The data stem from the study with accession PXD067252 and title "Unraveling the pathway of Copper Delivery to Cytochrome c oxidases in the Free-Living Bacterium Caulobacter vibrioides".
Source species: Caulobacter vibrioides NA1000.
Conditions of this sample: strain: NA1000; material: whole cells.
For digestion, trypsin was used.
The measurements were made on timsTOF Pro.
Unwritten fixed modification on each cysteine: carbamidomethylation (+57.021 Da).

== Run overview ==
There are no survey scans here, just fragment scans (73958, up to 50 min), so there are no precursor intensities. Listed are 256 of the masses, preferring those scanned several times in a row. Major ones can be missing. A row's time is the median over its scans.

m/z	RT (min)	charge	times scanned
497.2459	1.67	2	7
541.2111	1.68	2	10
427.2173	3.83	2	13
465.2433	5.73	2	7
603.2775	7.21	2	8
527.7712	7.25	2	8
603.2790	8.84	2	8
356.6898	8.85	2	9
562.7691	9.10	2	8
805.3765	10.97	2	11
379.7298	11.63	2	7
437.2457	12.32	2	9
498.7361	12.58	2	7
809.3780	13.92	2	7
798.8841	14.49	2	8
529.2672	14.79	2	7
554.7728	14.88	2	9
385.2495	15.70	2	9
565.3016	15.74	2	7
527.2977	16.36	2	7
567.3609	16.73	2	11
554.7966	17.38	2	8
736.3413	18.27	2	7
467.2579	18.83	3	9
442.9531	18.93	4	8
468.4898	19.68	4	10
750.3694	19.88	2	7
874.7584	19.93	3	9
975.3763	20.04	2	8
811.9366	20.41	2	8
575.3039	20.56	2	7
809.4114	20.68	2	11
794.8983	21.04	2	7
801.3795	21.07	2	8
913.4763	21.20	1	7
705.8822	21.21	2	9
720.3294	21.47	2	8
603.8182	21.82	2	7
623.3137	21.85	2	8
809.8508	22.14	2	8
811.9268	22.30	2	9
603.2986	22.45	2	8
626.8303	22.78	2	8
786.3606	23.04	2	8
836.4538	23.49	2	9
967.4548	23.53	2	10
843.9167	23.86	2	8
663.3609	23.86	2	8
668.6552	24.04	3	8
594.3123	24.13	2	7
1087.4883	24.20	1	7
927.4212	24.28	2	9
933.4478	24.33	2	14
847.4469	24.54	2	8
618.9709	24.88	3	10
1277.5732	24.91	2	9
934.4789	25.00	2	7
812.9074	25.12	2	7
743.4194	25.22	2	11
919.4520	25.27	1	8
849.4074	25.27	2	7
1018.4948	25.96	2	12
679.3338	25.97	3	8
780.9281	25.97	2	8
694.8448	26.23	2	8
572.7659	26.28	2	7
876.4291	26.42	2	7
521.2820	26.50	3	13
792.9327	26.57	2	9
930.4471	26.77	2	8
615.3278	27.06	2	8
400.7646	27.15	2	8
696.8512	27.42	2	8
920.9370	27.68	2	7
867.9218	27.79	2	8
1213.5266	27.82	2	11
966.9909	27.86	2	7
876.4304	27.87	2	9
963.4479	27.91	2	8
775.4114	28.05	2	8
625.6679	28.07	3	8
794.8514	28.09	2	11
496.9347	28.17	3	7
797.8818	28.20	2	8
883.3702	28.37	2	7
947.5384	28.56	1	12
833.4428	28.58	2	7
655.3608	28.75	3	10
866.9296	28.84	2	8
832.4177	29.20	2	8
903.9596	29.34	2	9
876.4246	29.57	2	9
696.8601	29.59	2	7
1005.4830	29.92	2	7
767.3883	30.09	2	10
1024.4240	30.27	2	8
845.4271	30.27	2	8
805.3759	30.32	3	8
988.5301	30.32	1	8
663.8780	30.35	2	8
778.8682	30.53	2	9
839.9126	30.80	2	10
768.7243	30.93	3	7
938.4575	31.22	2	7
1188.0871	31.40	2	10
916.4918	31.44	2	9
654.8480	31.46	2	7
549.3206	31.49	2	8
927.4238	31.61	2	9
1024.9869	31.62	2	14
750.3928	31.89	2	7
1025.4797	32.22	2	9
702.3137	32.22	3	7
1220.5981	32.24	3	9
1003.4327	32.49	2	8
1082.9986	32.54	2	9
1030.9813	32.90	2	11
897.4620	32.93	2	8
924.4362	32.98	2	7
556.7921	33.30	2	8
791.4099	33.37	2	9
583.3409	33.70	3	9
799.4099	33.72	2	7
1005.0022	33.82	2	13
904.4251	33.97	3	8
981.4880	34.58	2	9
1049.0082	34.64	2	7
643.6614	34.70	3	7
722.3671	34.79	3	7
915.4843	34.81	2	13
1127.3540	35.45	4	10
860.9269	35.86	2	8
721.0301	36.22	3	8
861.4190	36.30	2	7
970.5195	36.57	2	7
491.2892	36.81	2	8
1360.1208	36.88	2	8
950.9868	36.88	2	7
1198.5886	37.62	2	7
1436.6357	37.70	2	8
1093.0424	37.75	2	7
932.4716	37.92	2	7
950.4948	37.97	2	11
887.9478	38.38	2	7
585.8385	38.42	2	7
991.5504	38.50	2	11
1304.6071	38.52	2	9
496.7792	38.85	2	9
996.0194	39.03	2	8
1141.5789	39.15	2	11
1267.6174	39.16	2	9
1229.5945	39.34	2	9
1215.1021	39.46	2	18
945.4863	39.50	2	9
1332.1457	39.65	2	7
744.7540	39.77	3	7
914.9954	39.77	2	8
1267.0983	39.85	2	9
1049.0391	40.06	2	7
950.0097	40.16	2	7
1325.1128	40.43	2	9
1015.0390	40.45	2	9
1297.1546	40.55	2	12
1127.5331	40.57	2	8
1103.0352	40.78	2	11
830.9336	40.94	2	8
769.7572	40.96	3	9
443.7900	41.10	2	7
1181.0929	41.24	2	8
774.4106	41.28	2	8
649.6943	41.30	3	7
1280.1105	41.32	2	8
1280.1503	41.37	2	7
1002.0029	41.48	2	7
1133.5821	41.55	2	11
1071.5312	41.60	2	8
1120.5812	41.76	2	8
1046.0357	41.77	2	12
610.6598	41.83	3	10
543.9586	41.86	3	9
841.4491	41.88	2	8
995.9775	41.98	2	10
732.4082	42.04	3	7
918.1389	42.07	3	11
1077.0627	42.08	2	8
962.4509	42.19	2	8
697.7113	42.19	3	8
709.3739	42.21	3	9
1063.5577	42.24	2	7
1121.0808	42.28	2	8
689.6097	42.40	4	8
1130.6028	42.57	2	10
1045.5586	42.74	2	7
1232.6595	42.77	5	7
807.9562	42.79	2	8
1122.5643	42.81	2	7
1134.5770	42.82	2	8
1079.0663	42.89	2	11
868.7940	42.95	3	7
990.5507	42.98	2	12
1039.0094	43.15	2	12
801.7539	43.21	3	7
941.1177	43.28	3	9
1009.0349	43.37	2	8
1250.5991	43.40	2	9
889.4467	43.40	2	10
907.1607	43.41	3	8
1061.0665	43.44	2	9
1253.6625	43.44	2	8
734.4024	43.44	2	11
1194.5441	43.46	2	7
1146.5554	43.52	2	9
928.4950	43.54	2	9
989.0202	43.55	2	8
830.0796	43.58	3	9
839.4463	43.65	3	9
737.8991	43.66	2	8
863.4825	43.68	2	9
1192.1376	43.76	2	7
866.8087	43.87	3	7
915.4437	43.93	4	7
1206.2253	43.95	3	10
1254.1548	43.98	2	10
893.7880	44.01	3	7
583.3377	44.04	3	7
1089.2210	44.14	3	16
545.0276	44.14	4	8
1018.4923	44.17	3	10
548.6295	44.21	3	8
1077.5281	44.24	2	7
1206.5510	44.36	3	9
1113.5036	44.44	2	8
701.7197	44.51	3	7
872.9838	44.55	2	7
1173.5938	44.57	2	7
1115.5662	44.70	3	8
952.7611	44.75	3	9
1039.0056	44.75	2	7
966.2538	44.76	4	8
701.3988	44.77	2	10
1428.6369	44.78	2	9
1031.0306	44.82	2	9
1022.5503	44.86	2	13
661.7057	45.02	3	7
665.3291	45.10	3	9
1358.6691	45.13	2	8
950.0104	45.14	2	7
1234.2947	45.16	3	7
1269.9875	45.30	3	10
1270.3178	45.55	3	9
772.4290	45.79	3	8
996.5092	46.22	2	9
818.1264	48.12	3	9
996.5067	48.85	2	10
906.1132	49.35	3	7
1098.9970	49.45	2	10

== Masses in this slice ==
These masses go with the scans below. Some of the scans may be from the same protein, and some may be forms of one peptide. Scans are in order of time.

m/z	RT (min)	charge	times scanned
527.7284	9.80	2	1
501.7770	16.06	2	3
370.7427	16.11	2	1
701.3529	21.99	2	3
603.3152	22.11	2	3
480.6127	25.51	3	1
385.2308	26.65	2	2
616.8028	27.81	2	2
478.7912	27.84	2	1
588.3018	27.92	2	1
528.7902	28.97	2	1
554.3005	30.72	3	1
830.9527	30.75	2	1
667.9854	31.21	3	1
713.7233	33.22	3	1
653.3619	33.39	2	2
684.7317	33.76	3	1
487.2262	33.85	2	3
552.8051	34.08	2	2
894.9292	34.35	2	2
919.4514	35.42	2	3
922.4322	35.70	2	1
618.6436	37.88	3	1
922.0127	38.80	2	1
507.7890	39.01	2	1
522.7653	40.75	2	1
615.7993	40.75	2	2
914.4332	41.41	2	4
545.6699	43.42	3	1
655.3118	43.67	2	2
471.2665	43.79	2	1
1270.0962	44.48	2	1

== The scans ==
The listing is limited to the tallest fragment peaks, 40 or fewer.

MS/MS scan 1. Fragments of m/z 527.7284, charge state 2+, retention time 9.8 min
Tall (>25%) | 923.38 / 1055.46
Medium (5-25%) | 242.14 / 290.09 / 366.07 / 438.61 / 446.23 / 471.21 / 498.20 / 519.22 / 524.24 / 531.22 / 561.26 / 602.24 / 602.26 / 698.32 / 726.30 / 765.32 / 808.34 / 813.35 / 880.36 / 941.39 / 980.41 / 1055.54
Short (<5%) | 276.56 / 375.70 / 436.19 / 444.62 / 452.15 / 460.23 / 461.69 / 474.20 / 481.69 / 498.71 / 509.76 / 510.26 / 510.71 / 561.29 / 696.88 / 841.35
Peak identities: y3-NH3 (436.19); prec-NH3 2+ (519.22); y4 (524.24); b5 (531.22); b6 (602.26); y6 (726.30); b7 (765.32); y7 (841.35); y8-NH3 (980.41)
Rank 1: GRDSDAYDR - secure, 99%
Protein: Regulatory protein VirG (CCNA_01240, A0A0H3C6V8)

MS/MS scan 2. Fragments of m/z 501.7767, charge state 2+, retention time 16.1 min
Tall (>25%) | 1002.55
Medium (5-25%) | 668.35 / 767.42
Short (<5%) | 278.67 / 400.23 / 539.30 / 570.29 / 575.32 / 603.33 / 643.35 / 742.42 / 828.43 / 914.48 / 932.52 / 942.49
Peak identities: y4 2+ (278.67); y3 (400.23); y4-NH3 (539.30); b5 (603.33); y5-NH3 (668.35); y6-NH3 (767.42); b7 (828.43); y7-NH3 (914.48); prec (1002.55)
Rank 1: AFVERPQR - probable, 90%
Protein: Regulatory protein VirG (CCNA_01240, A0A0H3C6V8)

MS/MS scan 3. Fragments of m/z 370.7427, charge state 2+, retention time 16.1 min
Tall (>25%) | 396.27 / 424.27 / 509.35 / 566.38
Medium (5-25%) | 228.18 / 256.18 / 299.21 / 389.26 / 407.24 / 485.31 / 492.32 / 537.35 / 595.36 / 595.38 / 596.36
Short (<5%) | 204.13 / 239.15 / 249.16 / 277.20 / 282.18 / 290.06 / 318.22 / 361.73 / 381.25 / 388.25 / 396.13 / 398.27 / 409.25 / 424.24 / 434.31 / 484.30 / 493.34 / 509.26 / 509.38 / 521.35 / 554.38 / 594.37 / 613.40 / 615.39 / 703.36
Peak identities: a2 (228.18); b2-NH3 (239.15); b2 (256.18); internal-PAL (282.18); y3-H2O (299.21); a4 (396.27); b4-NH3 (407.24); b4 (424.27); y5 (485.31); a5 (509.35); b5 (537.35); a6 (566.38); b6 (594.37)
Rank 1: RVPALGK - secure, 98%
Protein: Ribose-5-phosphate isomerase A (rpiA, B8GYT0)

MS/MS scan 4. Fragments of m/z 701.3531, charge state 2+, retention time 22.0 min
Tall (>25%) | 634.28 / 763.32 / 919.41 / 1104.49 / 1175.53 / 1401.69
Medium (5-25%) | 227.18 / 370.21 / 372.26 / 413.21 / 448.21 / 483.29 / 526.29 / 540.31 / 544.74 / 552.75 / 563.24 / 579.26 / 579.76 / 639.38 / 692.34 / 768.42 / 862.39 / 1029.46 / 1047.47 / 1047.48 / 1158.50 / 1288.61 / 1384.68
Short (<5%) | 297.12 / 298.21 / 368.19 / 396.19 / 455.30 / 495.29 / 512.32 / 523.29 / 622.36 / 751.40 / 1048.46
Peak identities: b2 (227.18); b3 (298.21); internal-LAGQ (370.21); y4 (448.21); a5 (455.30); b5 (483.29); a6 (512.32); b6-NH3 (523.29); b6 (540.31); y11 2+ (552.75); y5 (563.24); y12-H2O 2+ (579.26); y12-NH3 2+ (579.76); b7-NH3 (622.36); y6 (634.28); b7 (639.38); prec-H2O 2+ (692.34); b8-NH3 (751.40); y7 (763.32); b8 (768.42); y8 (862.39); y9 (919.41); y10-H2O (1029.46); y10 (1047.47); y11 (1104.49); y12-NH3 (1158.50); y12 (1175.53); y13 (1288.61); prec (1401.69)
Rank 1: ILAGQGVEADSGER - secure, 99%
Protein: ATP-binding protein Uup (uup, Q45978)

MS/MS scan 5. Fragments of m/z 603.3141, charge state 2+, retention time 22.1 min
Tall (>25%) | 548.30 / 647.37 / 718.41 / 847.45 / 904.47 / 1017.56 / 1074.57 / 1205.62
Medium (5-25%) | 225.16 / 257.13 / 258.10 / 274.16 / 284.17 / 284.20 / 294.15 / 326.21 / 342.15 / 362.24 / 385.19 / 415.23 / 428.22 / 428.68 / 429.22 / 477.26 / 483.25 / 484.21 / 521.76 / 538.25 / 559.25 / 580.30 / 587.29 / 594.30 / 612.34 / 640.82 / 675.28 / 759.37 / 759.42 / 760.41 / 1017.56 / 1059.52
Peak identities: y3 (362.24); y8-H2O 2+ (415.23); y4 (477.26); y5 (548.30); b6 (559.25); prec-H2O 2+ (594.30); y6 (647.37); y7 (718.41); y8 (847.45); y9 (904.47); y10 (1017.56); b11 (1059.52); y11 (1074.57); prec (1205.62)
Rank 1: MGIGEAVADSKK - secure, 99%
Protein: Large ribosomal subunit protein uL5 (rplE, B8H4E6)

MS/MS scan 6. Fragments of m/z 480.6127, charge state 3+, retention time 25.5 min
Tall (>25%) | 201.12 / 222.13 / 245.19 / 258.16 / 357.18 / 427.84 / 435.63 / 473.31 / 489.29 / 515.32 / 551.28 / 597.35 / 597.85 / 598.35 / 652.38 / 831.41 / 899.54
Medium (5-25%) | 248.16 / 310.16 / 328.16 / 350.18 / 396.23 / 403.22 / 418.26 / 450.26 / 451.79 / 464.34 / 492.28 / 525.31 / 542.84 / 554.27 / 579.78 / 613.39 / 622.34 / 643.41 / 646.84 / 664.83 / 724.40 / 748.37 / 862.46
Peak identities: a2 (201.12); y2 (248.16); y5 2+ (258.16); b3 (357.18); y4 (418.26); y9 2+ (450.26); y5 (515.32); y12-H2O 2+ (597.35); y12-NH3 2+ (597.85); y6 (643.41); y9 (899.54)
Rank 1: DLQAIAGQKPVATK - probable, 90%
Protein: Large ribosomal subunit protein uL5 (rplE, B8H4E6)

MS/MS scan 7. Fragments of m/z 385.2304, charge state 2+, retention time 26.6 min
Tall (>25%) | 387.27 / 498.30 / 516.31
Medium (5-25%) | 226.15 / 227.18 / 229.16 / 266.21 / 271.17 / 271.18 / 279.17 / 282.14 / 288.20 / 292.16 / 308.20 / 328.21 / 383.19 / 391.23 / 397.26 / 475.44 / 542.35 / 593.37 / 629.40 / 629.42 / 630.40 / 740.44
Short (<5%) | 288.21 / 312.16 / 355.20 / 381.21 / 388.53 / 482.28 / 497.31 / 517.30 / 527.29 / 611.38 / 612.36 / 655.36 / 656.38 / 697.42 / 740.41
Peak identities: none made
Rank 1: no reliable match

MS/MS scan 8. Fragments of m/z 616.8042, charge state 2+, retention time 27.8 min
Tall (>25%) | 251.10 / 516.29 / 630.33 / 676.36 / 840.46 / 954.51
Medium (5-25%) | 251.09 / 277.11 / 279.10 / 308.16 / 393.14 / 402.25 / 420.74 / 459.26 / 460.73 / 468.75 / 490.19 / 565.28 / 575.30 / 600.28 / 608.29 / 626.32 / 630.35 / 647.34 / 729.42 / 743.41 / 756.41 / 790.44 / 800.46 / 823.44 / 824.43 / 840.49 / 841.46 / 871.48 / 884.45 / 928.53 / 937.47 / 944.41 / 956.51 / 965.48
Peak identities: a2 (251.10); b2 (279.10); b3 (393.14); y3 (402.25); y8 2+ (420.74); y4 (459.26); b4 (490.19); y5 (516.29); prec-NH3 2+ (608.29); y6 (630.33); y7 (743.41); y8-NH3 (823.44); y8 (840.46); y9-NH3 (937.47); y9 (954.51)
Rank 1: DYNPLNGGVQR - secure, 99%
Protein: Biofilm formation and stress response factor BsmA (CCNA_03153, A0A0H3CAW2)

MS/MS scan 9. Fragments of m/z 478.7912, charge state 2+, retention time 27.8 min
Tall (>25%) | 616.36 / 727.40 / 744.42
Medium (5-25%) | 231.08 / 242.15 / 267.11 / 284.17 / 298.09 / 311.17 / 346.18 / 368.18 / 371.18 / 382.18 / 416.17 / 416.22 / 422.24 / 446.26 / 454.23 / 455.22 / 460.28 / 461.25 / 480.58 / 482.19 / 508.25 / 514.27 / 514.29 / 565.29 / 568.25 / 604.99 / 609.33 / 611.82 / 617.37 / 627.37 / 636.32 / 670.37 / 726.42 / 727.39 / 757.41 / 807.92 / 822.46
Peak identities: y4 (460.28); y6 (616.36); y7-H2O (726.42); y7-NH3 (727.40); y7 (744.42)
Rank 1: VLQGVDVVK - favoured, 80%; another sequence or form - outside chance, 20%
Protein: Peptidyl-prolyl cis-trans isomerase (CCNA_01653, A0A0H3C9Y1), if the peptide is right

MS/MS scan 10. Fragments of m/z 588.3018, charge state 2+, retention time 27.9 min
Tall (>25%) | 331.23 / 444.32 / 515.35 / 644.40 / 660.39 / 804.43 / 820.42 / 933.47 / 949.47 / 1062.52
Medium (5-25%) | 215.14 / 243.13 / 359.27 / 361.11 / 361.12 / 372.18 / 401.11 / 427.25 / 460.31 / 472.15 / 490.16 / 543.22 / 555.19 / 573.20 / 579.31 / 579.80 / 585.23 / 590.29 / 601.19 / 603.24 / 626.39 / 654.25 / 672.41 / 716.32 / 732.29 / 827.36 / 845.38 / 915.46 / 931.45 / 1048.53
Peak identities: a2 (215.14); b2 (243.13); y3 (331.23); internal-CEA (361.12); b3 (372.18); internal-EALI (427.25); y4 (444.32); internal-ECEA (490.16); y5 (515.35); prec-H2O 2+ (579.31); prec-NH3 2+ (579.80); y6-H2O (626.39); y6 (644.40); b6 (732.29); y7 (804.43); b7-H2O (827.36); b7 (845.38); y8-H2O (915.46); y8 (933.47); y9 (1062.52)
Rank 1: LEECEALIAK - secure, 99%
Protein: ATP-binding protein Uup (uup, Q45978)

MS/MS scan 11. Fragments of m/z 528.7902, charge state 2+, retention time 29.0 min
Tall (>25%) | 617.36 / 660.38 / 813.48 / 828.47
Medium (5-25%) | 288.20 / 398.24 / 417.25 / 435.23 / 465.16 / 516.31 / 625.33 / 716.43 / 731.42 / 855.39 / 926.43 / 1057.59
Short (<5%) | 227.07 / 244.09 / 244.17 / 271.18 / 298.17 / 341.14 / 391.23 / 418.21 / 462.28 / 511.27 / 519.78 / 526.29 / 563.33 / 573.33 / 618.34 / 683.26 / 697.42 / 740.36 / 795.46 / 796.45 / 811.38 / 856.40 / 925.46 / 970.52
Peak identities: b2-NH3 (227.07); b2 (244.09); y2-NH3 (271.18); y2 (288.20); internal-PVT (298.17); b3 (341.14); y7-H2O 2+ (398.24); y3 (417.25); y4 (516.31); prec-H2O 2+ (519.78); y5 (617.36); y6 (716.43); y7-NH3 (796.45); y7 (813.48)
Rank 1: DQPVTVELR - secure, 99%
Protein: DUF4139 domain-containing protein (CCNA_01090, A0A0H3C8L8)

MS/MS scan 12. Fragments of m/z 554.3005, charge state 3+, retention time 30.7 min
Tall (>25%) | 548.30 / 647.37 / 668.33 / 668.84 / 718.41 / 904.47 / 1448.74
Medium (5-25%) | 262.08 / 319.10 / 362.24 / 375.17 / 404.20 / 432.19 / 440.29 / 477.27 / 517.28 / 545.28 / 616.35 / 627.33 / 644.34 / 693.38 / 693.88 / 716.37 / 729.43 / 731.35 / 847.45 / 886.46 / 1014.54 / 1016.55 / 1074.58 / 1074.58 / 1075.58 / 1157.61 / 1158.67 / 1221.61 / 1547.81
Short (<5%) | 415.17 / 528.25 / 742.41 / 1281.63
Compared with scan 5, the neutral mass is about 455.27 Da heavier. Shared peaks include that scan's y3, y4, y5, y6, y7, y8, y9 and y11.
Peak identities: internal-NM[Oxidation] (262.08); internal-NM[Oxidation]G (319.10); y3 (362.24); internal-LNM[Oxidation] (375.17); internal-LNM[Oxidation]G (432.19); b4 (440.29); y4 (477.27); y5 (548.30); a6 (616.35); b6-NH3 (627.33); b6 (644.34); y6 (647.37); y13 2+ (668.33); y13 2+ isotope (668.84); y14-NH3 2+ (716.37); y7 (718.41); y8 (847.45); y9-H2O (886.46); y9 (904.47); b10 (1014.54); y11 (1074.58); y12-CH4SO (1157.61); y12 (1221.61); b13-H2O (1281.63); y14 (1448.74); y15 (1547.81)
Rank 1: IVLNM[Oxidation]GIGEAVADSKK - secure, 99%
Protein: Large ribosomal subunit protein uL5 (rplE, B8H4E6)

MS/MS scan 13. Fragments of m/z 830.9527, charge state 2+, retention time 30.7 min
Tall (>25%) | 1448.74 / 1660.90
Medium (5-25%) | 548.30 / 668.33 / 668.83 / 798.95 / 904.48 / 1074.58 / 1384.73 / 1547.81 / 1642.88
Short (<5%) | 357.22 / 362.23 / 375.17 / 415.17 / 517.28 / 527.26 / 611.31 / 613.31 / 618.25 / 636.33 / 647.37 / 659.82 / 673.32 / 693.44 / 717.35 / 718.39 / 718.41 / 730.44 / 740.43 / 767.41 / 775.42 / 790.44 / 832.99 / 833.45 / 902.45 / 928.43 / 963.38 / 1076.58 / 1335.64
The same neutral mass as scan 12, at another charge and at about the same time. Recurring here: scan 12's y5, y6, y7, y9, y11, y13 2+, y14 and y15.
Peak identities: y3 (362.23); internal-LNM[Oxidation] (375.17); y5 (548.30); y12 2+ (611.31); y13-CH4SO 2+ (636.33); y6 (647.37); y13-NH3 2+ (659.82); y13 2+ (668.33); y13 2+ isotope (668.83); y7 (718.41); prec-CH4SO 2+ (798.95); y9 (904.48); y11 (1074.58); y13 (1335.64); y14 (1448.74); y15 (1547.81); prec (1660.90)
Rank 1: IVLNM[Oxidation]GIGEAVADSKK - secure, 99%
Protein: Large ribosomal subunit protein uL5 (rplE, B8H4E6)

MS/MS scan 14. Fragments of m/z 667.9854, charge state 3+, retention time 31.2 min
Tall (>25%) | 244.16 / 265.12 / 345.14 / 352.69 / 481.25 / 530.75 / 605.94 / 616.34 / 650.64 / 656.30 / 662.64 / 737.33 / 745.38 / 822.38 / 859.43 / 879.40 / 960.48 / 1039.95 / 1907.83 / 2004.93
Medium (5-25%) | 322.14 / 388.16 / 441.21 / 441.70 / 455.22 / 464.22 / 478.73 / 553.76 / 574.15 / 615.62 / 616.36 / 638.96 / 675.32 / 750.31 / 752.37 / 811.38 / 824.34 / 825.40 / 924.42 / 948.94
Peak identities: y2 (244.16); b5-H2O 2+ (265.12); internal-TNE (345.14); y9-NH3 2+ (553.76); y5 (616.36); b6 (675.32); y6 (745.38); b13-H2O 2+ (750.31); b7 (822.38); y7 (859.43); b8 (879.40); y8 (960.48)
Rank 1: AAM[Oxidation]KEQFGYTNEMQIPK - secure, 99%
Protein: Large ribosomal subunit protein uL5 (rplE, B8H4E6)

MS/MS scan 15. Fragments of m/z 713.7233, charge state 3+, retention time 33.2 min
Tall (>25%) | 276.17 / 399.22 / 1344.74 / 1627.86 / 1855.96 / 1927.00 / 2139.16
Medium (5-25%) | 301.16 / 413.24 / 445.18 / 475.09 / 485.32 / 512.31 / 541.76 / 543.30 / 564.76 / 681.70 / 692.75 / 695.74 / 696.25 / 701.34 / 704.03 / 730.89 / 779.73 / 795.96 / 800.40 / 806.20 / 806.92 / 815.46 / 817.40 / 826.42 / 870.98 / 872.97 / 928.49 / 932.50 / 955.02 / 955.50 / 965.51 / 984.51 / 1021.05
Peak identities: y2 (276.17); b4 (399.22); internal-LADI (413.24); b5 (512.31); y15 2+ (870.98); y16 2+ (928.49); b17 2+ (932.50); y11 (1344.74); y14 (1627.86); y16 (1855.96); y17 (1927.00); prec (2139.16)
Rank 1: VLADIPADKRPTIQVMDTR - probable, 90%
Protein: Peptidyl-prolyl cis-trans isomerase (CCNA_01653, A0A0H3C9Y1)

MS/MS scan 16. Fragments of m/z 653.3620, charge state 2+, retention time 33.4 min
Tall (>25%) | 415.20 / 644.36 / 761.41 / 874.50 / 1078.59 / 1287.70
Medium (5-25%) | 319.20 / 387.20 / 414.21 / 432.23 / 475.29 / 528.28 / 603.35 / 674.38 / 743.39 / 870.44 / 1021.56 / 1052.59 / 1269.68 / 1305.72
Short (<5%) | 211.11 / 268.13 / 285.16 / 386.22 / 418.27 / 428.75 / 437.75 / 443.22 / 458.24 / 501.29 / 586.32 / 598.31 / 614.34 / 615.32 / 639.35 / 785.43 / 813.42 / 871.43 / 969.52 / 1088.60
Peak identities: b2-NH3 (211.11); b3-NH3 (268.13); b3 (285.16); y3 (319.20); b4-H2O (414.21); b4-NH3 (415.20); y4 (418.27); y9-H2O 2+ (428.75); b4 (432.23); y9 2+ (437.75); y5 (475.29); b5-NH3 (528.28); y6-NH3 (586.32); y6 (603.35); prec-H2O 2+ (644.36); y7 (674.38); y8 (761.41); b8-H2O (813.42); b9-NH3 (871.43); y9 (874.50); b10-H2O (969.52); y10 (1021.56); y11 (1078.59); prec (1305.72)
Rank 1: QVGFLSAQGVTAK - secure, 99%
Protein: DUF4139 domain-containing protein (CCNA_01090, A0A0H3C8L8)

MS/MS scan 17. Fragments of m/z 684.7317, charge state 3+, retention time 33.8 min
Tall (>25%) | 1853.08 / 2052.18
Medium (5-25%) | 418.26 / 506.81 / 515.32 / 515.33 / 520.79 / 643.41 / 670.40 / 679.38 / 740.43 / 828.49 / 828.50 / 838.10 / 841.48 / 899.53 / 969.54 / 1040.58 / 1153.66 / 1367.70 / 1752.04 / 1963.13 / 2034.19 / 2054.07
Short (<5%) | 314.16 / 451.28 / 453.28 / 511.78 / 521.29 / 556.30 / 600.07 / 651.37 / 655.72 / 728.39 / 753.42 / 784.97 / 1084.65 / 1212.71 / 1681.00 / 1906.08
Relative to scan 6, the neutral mass is about 612.36 Da heavier. Shared peaks include scan 6's y4, y5, y6 and y9. Shifted by that mass: scan 6's b3 to 969.54 (b9 here).
Peak identities: y4 (418.26); internal-QKPV (453.28); y10 2+ (506.81); b10-H2O 2+ (511.78); y5 (515.32); b10 2+ (520.79); y6 (643.41); b7 (728.39); y8 (828.49); b8 (841.48); y9 (899.53); b9 (969.54); b10 (1040.58); b11 (1153.66); y16 (1681.00); y17 (1752.04); y18 (1853.08); b19 (1906.08); y19-H2O (1963.13); prec (2052.18)
Rank 1: AQTALKDLQAIAGQKPVATK - secure, 99%
Protein: Large ribosomal subunit protein uL5 (rplE, B8H4E6)

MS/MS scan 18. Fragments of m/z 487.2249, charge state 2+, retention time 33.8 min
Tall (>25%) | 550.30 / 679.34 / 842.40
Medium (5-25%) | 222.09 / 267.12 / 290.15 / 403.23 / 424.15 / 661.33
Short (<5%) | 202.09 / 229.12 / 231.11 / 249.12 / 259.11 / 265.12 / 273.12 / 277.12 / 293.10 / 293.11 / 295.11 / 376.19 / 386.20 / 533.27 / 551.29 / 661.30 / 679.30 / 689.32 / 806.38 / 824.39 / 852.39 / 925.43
Peak identities: internal-LD (229.12); internal-EF-CO (249.12); internal-EF-H2O (259.11); a2 (267.12); y2-NH3 (273.12); internal-EF (277.12); y2 (290.15); b2 (295.11); y3-NH3 (386.20); y3 (403.23); b3 (424.15); y4-NH3 (533.27); y4 (550.30); y5-H2O (661.33); y5 (679.34); y6-H2O (824.39); y6 (842.40)
Rank 1: MYEFLDR - secure, 99%
Protein: Large ribosomal subunit protein uL5 (rplE, B8H4E6)

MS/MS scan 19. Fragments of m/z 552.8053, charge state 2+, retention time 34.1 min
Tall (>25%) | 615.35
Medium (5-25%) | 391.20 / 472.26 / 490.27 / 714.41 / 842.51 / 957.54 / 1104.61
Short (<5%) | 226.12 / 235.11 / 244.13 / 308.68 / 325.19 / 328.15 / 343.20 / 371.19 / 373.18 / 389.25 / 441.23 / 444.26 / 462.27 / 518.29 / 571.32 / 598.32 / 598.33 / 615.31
Peak identities: a2 (235.11); internal-DK (244.13); internal-PET (328.15); internal-DKV (343.20); b3-H2O (373.18); y3 (389.25); b3 (391.20); internal-PETL (441.23); a4 (462.27); b4-H2O (472.26); b4 (490.27); y4 (518.29); y5-NH3 (598.32); y5 (615.35); y6 (714.41); y7 (842.51); y8 (957.54); prec (1104.61)
Rank 1: FDKVPETLR - secure, 99%
Protein: DUF4139 domain-containing protein (CCNA_01090, A0A0H3C8L8)

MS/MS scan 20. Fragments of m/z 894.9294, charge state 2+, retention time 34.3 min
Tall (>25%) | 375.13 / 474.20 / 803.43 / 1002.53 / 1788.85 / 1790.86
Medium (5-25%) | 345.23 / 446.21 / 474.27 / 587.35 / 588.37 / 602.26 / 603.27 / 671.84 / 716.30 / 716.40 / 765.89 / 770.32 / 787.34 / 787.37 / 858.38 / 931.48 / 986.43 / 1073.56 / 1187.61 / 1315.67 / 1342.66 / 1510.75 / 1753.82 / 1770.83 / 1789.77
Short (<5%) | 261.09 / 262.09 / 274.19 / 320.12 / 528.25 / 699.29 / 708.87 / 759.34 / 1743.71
Peak identities: b2 (261.09); y2 (274.19); y3 (345.23); b3 (375.13); a4 (446.21); b4 (474.20); y4 (474.27); y5 (587.35); b5 (602.26); b6-NH3 (699.29); b6 (716.30); y6 (716.40); a7 (759.34); b7-NH3 (770.32); b7 (787.34); y7 (803.43); b8 (858.38); y8 (931.48); b9 (986.43); y9 (1002.53); y10 (1073.56); y11 (1187.61); y12 (1315.67); y14-H2O (1510.75); prec (1788.85)
Rank 1: MENVQNAAQSELEAVR - secure, 99%
Protein: Regulatory protein VirG (CCNA_01240, A0A0H3C6V8)

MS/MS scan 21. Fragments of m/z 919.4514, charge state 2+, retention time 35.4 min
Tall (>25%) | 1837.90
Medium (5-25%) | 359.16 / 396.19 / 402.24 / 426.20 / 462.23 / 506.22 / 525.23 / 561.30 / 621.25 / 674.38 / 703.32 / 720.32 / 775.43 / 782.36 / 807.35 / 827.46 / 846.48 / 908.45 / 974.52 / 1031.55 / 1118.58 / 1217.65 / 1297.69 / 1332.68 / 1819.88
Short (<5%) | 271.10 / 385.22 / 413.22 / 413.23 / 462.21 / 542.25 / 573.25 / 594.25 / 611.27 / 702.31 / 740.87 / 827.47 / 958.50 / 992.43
Peak identities: b4 (359.16); y4 (462.23); b5 (506.22); y5 (561.30); b6 (621.25); y6 (674.38); b7-H2O (702.31); b7 (720.32); y7 (775.43); b8 (807.35); y8 (846.48); y9 (974.52); b10 (992.43); y10 (1031.55); y11 (1118.58); y12 (1217.65); y13 (1332.68); prec (1837.90)
Rank 1: TGEAFDVSGQATLVAESR - secure, 99%
Protein: DUF4139 domain-containing protein (CCNA_01090, A0A0H3C8L8)

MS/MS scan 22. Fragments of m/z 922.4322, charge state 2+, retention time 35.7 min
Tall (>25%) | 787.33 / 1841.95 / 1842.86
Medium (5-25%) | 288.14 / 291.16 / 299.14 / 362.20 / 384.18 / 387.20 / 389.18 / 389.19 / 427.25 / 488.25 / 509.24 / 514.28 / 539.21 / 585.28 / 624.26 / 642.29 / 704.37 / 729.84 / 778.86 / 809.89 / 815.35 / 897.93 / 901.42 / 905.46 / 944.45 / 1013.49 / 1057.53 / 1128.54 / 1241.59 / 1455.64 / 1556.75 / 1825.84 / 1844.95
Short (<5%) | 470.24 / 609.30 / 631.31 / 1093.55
Peak identities: b3 (288.14); y3 (291.16); y4 (362.20); b4 (387.20); b5-H2O (470.24); b5 (488.25); y5 (509.24); internal-IYDM[Oxidation] (539.21); b6-H2O (585.28); y6 (624.26); b7-H2O (642.29); y15 2+ (778.86); y7 (787.33); b10 (944.45); y9 (1013.49); b11 (1057.53); y12 (1241.59); y15 (1556.75)
Rank 1: GMVVTDGGNLIYDM[Oxidation]ASGK - secure, 99%
Protein: Ribose-5-phosphate isomerase A (rpiA, B8GYT0)

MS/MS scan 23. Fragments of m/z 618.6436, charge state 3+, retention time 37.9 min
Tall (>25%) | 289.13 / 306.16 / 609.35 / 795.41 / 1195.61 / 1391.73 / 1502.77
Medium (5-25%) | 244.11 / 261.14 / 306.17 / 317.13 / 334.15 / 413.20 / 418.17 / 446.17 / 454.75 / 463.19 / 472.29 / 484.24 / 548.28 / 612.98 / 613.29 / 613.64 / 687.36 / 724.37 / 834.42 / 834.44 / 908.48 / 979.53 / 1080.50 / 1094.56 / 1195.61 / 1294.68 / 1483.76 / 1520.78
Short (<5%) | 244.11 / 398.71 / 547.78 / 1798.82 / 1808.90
Peak identities: a2 (306.16); b2 (334.15); internal-PVTD (413.20); y8 2+ (454.75); b3 (463.19); y4 (472.29); internal-PVTDA (484.24); y10 2+ (547.78); y10 2+ isotope (548.28); y5 (609.35); prec-NH3 3+ (612.98); y13-H2O 2+ (687.36); y6 (724.37); y7 (795.41); y15 2+ (834.42); y8 (908.48); y9 (979.53); y10 (1094.56); y11 (1195.61); y12 (1294.68); y13 (1391.73); y14-H2O (1502.77); y14 (1520.78)
Rank 1: WFEPVTDAIADHPVTR - secure, 99%
Protein: Biofilm formation and stress response factor BsmA (CCNA_03153, A0A0H3CAW2)

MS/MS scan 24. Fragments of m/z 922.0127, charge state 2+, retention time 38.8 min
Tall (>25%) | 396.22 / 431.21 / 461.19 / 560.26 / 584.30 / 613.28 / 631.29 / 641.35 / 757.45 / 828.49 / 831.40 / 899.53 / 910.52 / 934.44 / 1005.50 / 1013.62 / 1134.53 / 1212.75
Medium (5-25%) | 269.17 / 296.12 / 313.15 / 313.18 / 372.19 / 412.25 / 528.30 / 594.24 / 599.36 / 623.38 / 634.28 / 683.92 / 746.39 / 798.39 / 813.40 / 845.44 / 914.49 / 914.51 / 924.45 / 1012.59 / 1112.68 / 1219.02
Peak identities: internal-TTEV (431.21); b4 (461.19); b5 (560.26); b6-H2O (613.28); b6 (631.29); y7 (757.45); b8-H2O (813.40); y8 (828.49); b8 (831.40); y9 (899.53); y12 (1212.75)
Rank 1: ETTEVATVLAANQGVVLK - probable, 90%
Protein: DUF4139 domain-containing protein (CCNA_01090, A0A0H3C8L8)

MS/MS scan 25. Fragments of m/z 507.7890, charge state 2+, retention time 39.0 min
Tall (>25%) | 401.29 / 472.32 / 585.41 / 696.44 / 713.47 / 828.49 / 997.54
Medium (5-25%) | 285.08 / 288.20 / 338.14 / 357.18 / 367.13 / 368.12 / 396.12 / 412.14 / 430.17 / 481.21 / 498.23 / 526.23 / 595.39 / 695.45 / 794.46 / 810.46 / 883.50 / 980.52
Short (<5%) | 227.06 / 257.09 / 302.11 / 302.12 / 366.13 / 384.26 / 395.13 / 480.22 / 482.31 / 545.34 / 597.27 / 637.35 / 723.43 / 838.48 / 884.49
Peak identities: y2 (288.20); b2 (302.12); internal-DQL (357.18); y3-NH3 (384.26); y3 (401.29); b3 (430.17); y4 (472.32); b4-NH3 (526.23); y5 (585.41); b5-NH3 (597.27); y6-NH3 (696.44); y6 (713.47); y7 (828.49)
Rank 1: WDQLALLR - secure, 99%
Protein: Chaperone protein dnaK (CCNA_01543, A0A0H3C6X4)

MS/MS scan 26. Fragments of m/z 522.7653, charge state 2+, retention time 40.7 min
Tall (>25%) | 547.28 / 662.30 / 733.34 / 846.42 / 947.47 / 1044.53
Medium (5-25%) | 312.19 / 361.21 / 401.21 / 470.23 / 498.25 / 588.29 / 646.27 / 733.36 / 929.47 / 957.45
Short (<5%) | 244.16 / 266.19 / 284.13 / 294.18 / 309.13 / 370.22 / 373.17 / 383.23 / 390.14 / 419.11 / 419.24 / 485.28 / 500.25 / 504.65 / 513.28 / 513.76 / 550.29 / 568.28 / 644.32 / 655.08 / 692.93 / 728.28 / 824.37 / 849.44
Peak identities: b3-H2O (294.18); b3 (312.19); b4 (383.23); b5 (498.25); prec-H2O 2+ (513.76); y3 (547.28); y4 (662.30); y5 (733.34); y6 (846.42); y7-H2O (929.47); y7 (947.47); prec (1044.53)
Rank 1: PTLADWWR - secure, 99%
Protein: YjgP/YjgQ family membrane permease (CCNA_01213, A0A0H3C5Z4)

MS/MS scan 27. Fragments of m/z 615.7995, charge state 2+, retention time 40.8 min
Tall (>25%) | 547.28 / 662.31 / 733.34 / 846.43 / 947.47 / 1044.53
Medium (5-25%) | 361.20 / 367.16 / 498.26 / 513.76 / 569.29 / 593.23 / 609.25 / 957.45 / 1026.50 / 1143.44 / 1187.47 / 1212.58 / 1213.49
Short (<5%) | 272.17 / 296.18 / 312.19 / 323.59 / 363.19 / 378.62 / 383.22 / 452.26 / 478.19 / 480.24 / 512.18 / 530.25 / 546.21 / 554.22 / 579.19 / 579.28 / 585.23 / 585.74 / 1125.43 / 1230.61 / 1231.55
Compared with scan 26, the neutral mass is about 186.07 Da heavier. The peaks in common include scan 26's y3, y4, y5, y6 and y7. Shifted by that mass: that scan's b3 to 498.26 (b5 here), b4 to 569.29 (b6 here).
Peak identities: internal-PTL (312.19); y2 (361.20); b4-H2O (367.16); b5-H2O (480.24); b5 (498.26); y8-H2O 2+ (513.76); y3-NH3 (530.25); y3 (547.28); b6 (569.29); y4 (662.31); y5 (733.34); y6 (846.43); y7 (947.47); y8-H2O (1026.50); y8 (1044.53)
Rank 1: ADPTLADWWR - secure, 99%
Protein: YjgP/YjgQ family membrane permease (CCNA_01213, A0A0H3C5Z4)

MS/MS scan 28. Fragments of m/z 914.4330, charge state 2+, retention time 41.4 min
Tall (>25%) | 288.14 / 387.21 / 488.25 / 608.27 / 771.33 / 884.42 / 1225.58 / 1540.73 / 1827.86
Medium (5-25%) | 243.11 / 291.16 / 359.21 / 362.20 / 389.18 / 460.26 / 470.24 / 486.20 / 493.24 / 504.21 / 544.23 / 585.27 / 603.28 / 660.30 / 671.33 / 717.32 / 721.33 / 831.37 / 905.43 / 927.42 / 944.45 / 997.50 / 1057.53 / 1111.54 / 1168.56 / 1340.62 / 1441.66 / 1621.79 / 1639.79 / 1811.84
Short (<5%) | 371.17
Compared with scan 22, this peptide measures about 16.00 Da lighter. The peaks in common include scan 22's b3, b4, b5, b10, b11, y3 and y4. Moved by the same mass: scan 22's y5 to 493.24, y6 to 608.27, y7 to 771.33, y9 to 997.50, y12 to 1225.58.
Peak identities: b3 (288.14); y3 (291.16); a4 (359.21); y4 (362.20); b4 (387.21); a5 (460.26); b5-H2O (470.24); b5 (488.25); y5 (493.24); b6-H2O (585.27); b6 (603.28); y6 (608.27); b7 (660.30); b8 (717.32); y14 2+ (721.33); y7 (771.33); b9 (831.37); y8 (884.42); prec-H2O 2+ (905.43); b10-NH3 (927.42); b10 (944.45); y9 (997.50); b11 (1057.53); y10 (1111.54); y11 (1168.56); y12 (1225.58); y13 (1340.62); y14 (1441.66); y15 (1540.73); y16-H2O (1621.79); y16 (1639.79); prec (1827.86)
Rank 1: GMVVTDGGNLIYDMASGK - secure, 99%
Protein: Ribose-5-phosphate isomerase A (rpiA, B8GYT0)

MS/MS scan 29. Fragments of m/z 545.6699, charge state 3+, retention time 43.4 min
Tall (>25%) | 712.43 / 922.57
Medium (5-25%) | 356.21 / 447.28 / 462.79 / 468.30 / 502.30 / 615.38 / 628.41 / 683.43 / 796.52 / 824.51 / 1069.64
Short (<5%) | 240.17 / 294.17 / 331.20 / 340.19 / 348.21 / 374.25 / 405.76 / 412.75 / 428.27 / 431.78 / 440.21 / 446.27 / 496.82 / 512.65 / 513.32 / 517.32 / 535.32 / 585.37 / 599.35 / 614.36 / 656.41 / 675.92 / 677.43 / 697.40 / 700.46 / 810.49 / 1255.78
Peak identities: a3 (240.17); b7-H2O 2+ (348.21); internal-LGKF (446.27); y4 (502.30); y14 3+ (512.65); y9 2+ (535.32); internal-PALGKF (614.36); y5 (615.38); y6 (712.43); b8 (810.49); y8 (922.57); y9 (1069.64)
Rank 1: VPALGKFPLPIEVVR - probable, 90%
Protein: Ribose-5-phosphate isomerase A (rpiA, B8GYT0)

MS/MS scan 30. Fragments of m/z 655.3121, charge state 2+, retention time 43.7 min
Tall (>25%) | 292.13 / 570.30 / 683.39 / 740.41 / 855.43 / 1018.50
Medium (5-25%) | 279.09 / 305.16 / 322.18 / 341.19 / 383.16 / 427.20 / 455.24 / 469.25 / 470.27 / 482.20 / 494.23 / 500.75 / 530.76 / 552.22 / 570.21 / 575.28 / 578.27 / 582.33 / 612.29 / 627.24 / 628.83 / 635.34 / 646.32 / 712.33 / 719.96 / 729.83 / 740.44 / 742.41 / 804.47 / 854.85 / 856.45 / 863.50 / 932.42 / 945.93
Peak identities: b3 (292.13); y2-NH3 (305.16); y2 (322.18); y3 (469.25); y8-H2O 2+ (500.75); b5 (570.21); y4 (570.30); b6 (627.24); y5 (683.39); y6 (740.41); y7 (855.43); y8 (1018.50)
Rank 1: SGFYDGLTFFR - secure, 99%
Protein: Peptidyl-prolyl cis-trans isomerase (CCNA_01653, A0A0H3C9Y1)

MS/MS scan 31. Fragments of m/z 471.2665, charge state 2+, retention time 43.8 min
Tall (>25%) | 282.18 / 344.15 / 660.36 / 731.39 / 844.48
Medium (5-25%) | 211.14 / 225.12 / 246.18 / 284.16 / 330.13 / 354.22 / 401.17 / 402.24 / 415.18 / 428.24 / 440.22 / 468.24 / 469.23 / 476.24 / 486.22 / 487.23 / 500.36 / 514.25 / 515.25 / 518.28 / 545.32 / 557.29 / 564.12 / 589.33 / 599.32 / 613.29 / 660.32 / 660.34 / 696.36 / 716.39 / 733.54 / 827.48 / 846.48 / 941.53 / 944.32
Peak identities: b2 (211.14); y2 (246.18); b3 (282.18); internal-DDV (330.13); internal-LDD (344.15); internal-ALDD (415.18); y4 (476.24); y5 (589.33); y6 (660.36); b7 (696.36); y7 (731.39); y8 (844.48); prec (941.53)
Rank 1: PLAALDDVK - secure, 99%
Protein: Ribose-5-phosphate isomerase A (rpiA, B8GYT0)

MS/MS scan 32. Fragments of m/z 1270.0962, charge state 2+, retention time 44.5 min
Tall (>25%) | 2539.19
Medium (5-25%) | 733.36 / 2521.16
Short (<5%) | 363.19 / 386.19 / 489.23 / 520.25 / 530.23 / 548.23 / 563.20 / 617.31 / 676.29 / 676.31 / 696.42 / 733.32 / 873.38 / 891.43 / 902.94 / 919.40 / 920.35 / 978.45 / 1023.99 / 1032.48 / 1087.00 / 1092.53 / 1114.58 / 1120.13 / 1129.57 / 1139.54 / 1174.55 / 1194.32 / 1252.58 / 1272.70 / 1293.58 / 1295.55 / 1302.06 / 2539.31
Peak identities: y4 (489.23); b5-H2O (530.23); b5 (548.23); b6 (676.29); b7 (733.32); y6 (733.36); y8 (891.43); b8 (919.40); y9 (978.45); b9 (1032.48); y12 (1293.58); prec (2539.19)
Rank 1: STMDLQGWITLSNNSGTPFENAR - probable, 90%
Protein: DUF4139 domain-containing protein (CCNA_01090, A0A0H3C8L8)

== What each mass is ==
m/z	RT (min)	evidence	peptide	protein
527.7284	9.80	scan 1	GRDSDAYDR	Regulatory protein VirG (A0A0H3C6V8)
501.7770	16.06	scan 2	AFVERPQR	Regulatory protein VirG (A0A0H3C6V8)
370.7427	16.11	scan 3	RVPALGK	rpiA
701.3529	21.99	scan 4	ILAGQGVEADSGER	uup
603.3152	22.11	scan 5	MGIGEAVADSKK	rplE
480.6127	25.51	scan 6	DLQAIAGQKPVATK	rplE
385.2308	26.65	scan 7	unlabelled	-
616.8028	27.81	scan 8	DYNPLNGGVQR	Biofilm formation and stress response factor BsmA (A0A0H3CAW2)
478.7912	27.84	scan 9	VLQGVDVVK (uncertain)	Peptidyl-prolyl cis-trans isomerase (A0A0H3C9Y1), if the peptide is right
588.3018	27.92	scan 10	LEECEALIAK	uup
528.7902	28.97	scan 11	DQPVTVELR	DUF4139 domain-containing protein (A0A0H3C8L8)
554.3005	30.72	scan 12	IVLNM[Oxidation]GIGEAVADSKK	rplE
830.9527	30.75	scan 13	IVLNM[Oxidation]GIGEAVADSKK	rplE
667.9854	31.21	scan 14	AAM[Oxidation]KEQFGYTNEMQIPK	rplE
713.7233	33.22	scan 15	VLADIPADKRPTIQVMDTR	Peptidyl-prolyl cis-trans isomerase (A0A0H3C9Y1)
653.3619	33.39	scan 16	QVGFLSAQGVTAK	DUF4139 domain-containing protein (A0A0H3C8L8)
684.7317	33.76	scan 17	AQTALKDLQAIAGQKPVATK	rplE
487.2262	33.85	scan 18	MYEFLDR	rplE
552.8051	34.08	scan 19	FDKVPETLR	DUF4139 domain-containing protein (A0A0H3C8L8)
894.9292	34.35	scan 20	MENVQNAAQSELEAVR	Regulatory protein VirG (A0A0H3C6V8)
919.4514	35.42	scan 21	TGEAFDVSGQATLVAESR	DUF4139 domain-containing protein (A0A0H3C8L8)
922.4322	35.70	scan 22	GMVVTDGGNLIYDM[Oxidation]ASGK	rpiA
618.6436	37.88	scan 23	WFEPVTDAIADHPVTR	Biofilm formation and stress response factor BsmA (A0A0H3CAW2)
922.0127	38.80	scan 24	ETTEVATVLAANQGVVLK	DUF4139 domain-containing protein (A0A0H3C8L8)
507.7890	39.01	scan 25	WDQLALLR	Chaperone protein dnaK (A0A0H3C6X4)
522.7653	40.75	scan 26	PTLADWWR	YjgP/YjgQ family membrane permease (A0A0H3C5Z4)
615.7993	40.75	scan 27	ADPTLADWWR	YjgP/YjgQ family membrane permease (A0A0H3C5Z4)
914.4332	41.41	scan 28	GMVVTDGGNLIYDMASGK	rpiA
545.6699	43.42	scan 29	VPALGKFPLPIEVVR	rpiA
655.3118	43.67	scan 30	SGFYDGLTFFR	Peptidyl-prolyl cis-trans isomerase (A0A0H3C9Y1)
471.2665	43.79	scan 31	PLAALDDVK	rpiA
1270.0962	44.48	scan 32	STMDLQGWITLSNNSGTPFENAR	DUF4139 domain-containing protein (A0A0H3C8L8)

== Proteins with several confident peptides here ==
- Scans 1, 2 and 20: 3 peptides of Regulatory protein VirG (CCNA_01240, A0A0H3C6V8). These scans cover residues 1-16, 186-193 and 206-214 of its 254 residues.
- Scans 3, 22, 28, 29 and 31: 4 peptides of Ribose-5-phosphate isomerase A (rpiA, B8GYT0). These scans cover residues 66-74, 122-137 and 167-184 of its 227 residues.
- Scans 4 and 10: 2 peptides of ATP-binding protein Uup (uup, Q45978). These scans cover residues 54-67 and 541-550 of its 608 residues.
- Scans 5, 6, 12, 13, 14, 17 and 18: 6 peptides of Large ribosomal subunit protein uL5 (rplE, B8H4E6). These scans cover residues 20-36, 40-75 and 102-108 of its 185 residues.
- Scans 8 and 23: 2 peptides of Biofilm formation and stress response factor BsmA (CCNA_03153, A0A0H3CAW2). These scans cover residues 82-108 of its 236 residues.
- Scans 11, 16, 19, 21, 24 and 32: 6 peptides of DUF4139 domain-containing protein (CCNA_01090, A0A0H3C8L8). These scans cover residues 112-129, 148-156, 199-221, 279-291, 365-382 and 401-409 of its 456 residues.
- Scans 15 and 30: 2 peptides of Peptidyl-prolyl cis-trans isomerase (CCNA_01653, A0A0H3C9Y1). These scans cover residues 70-80 and 228-246 of its 277 residues. Scan 9 may belong here too.
- Scans 26 and 27: 2 peptides of YjgP/YjgQ family membrane permease (CCNA_01213, A0A0H3C5Z4). These scans cover residues 124-133 of its 353 residues.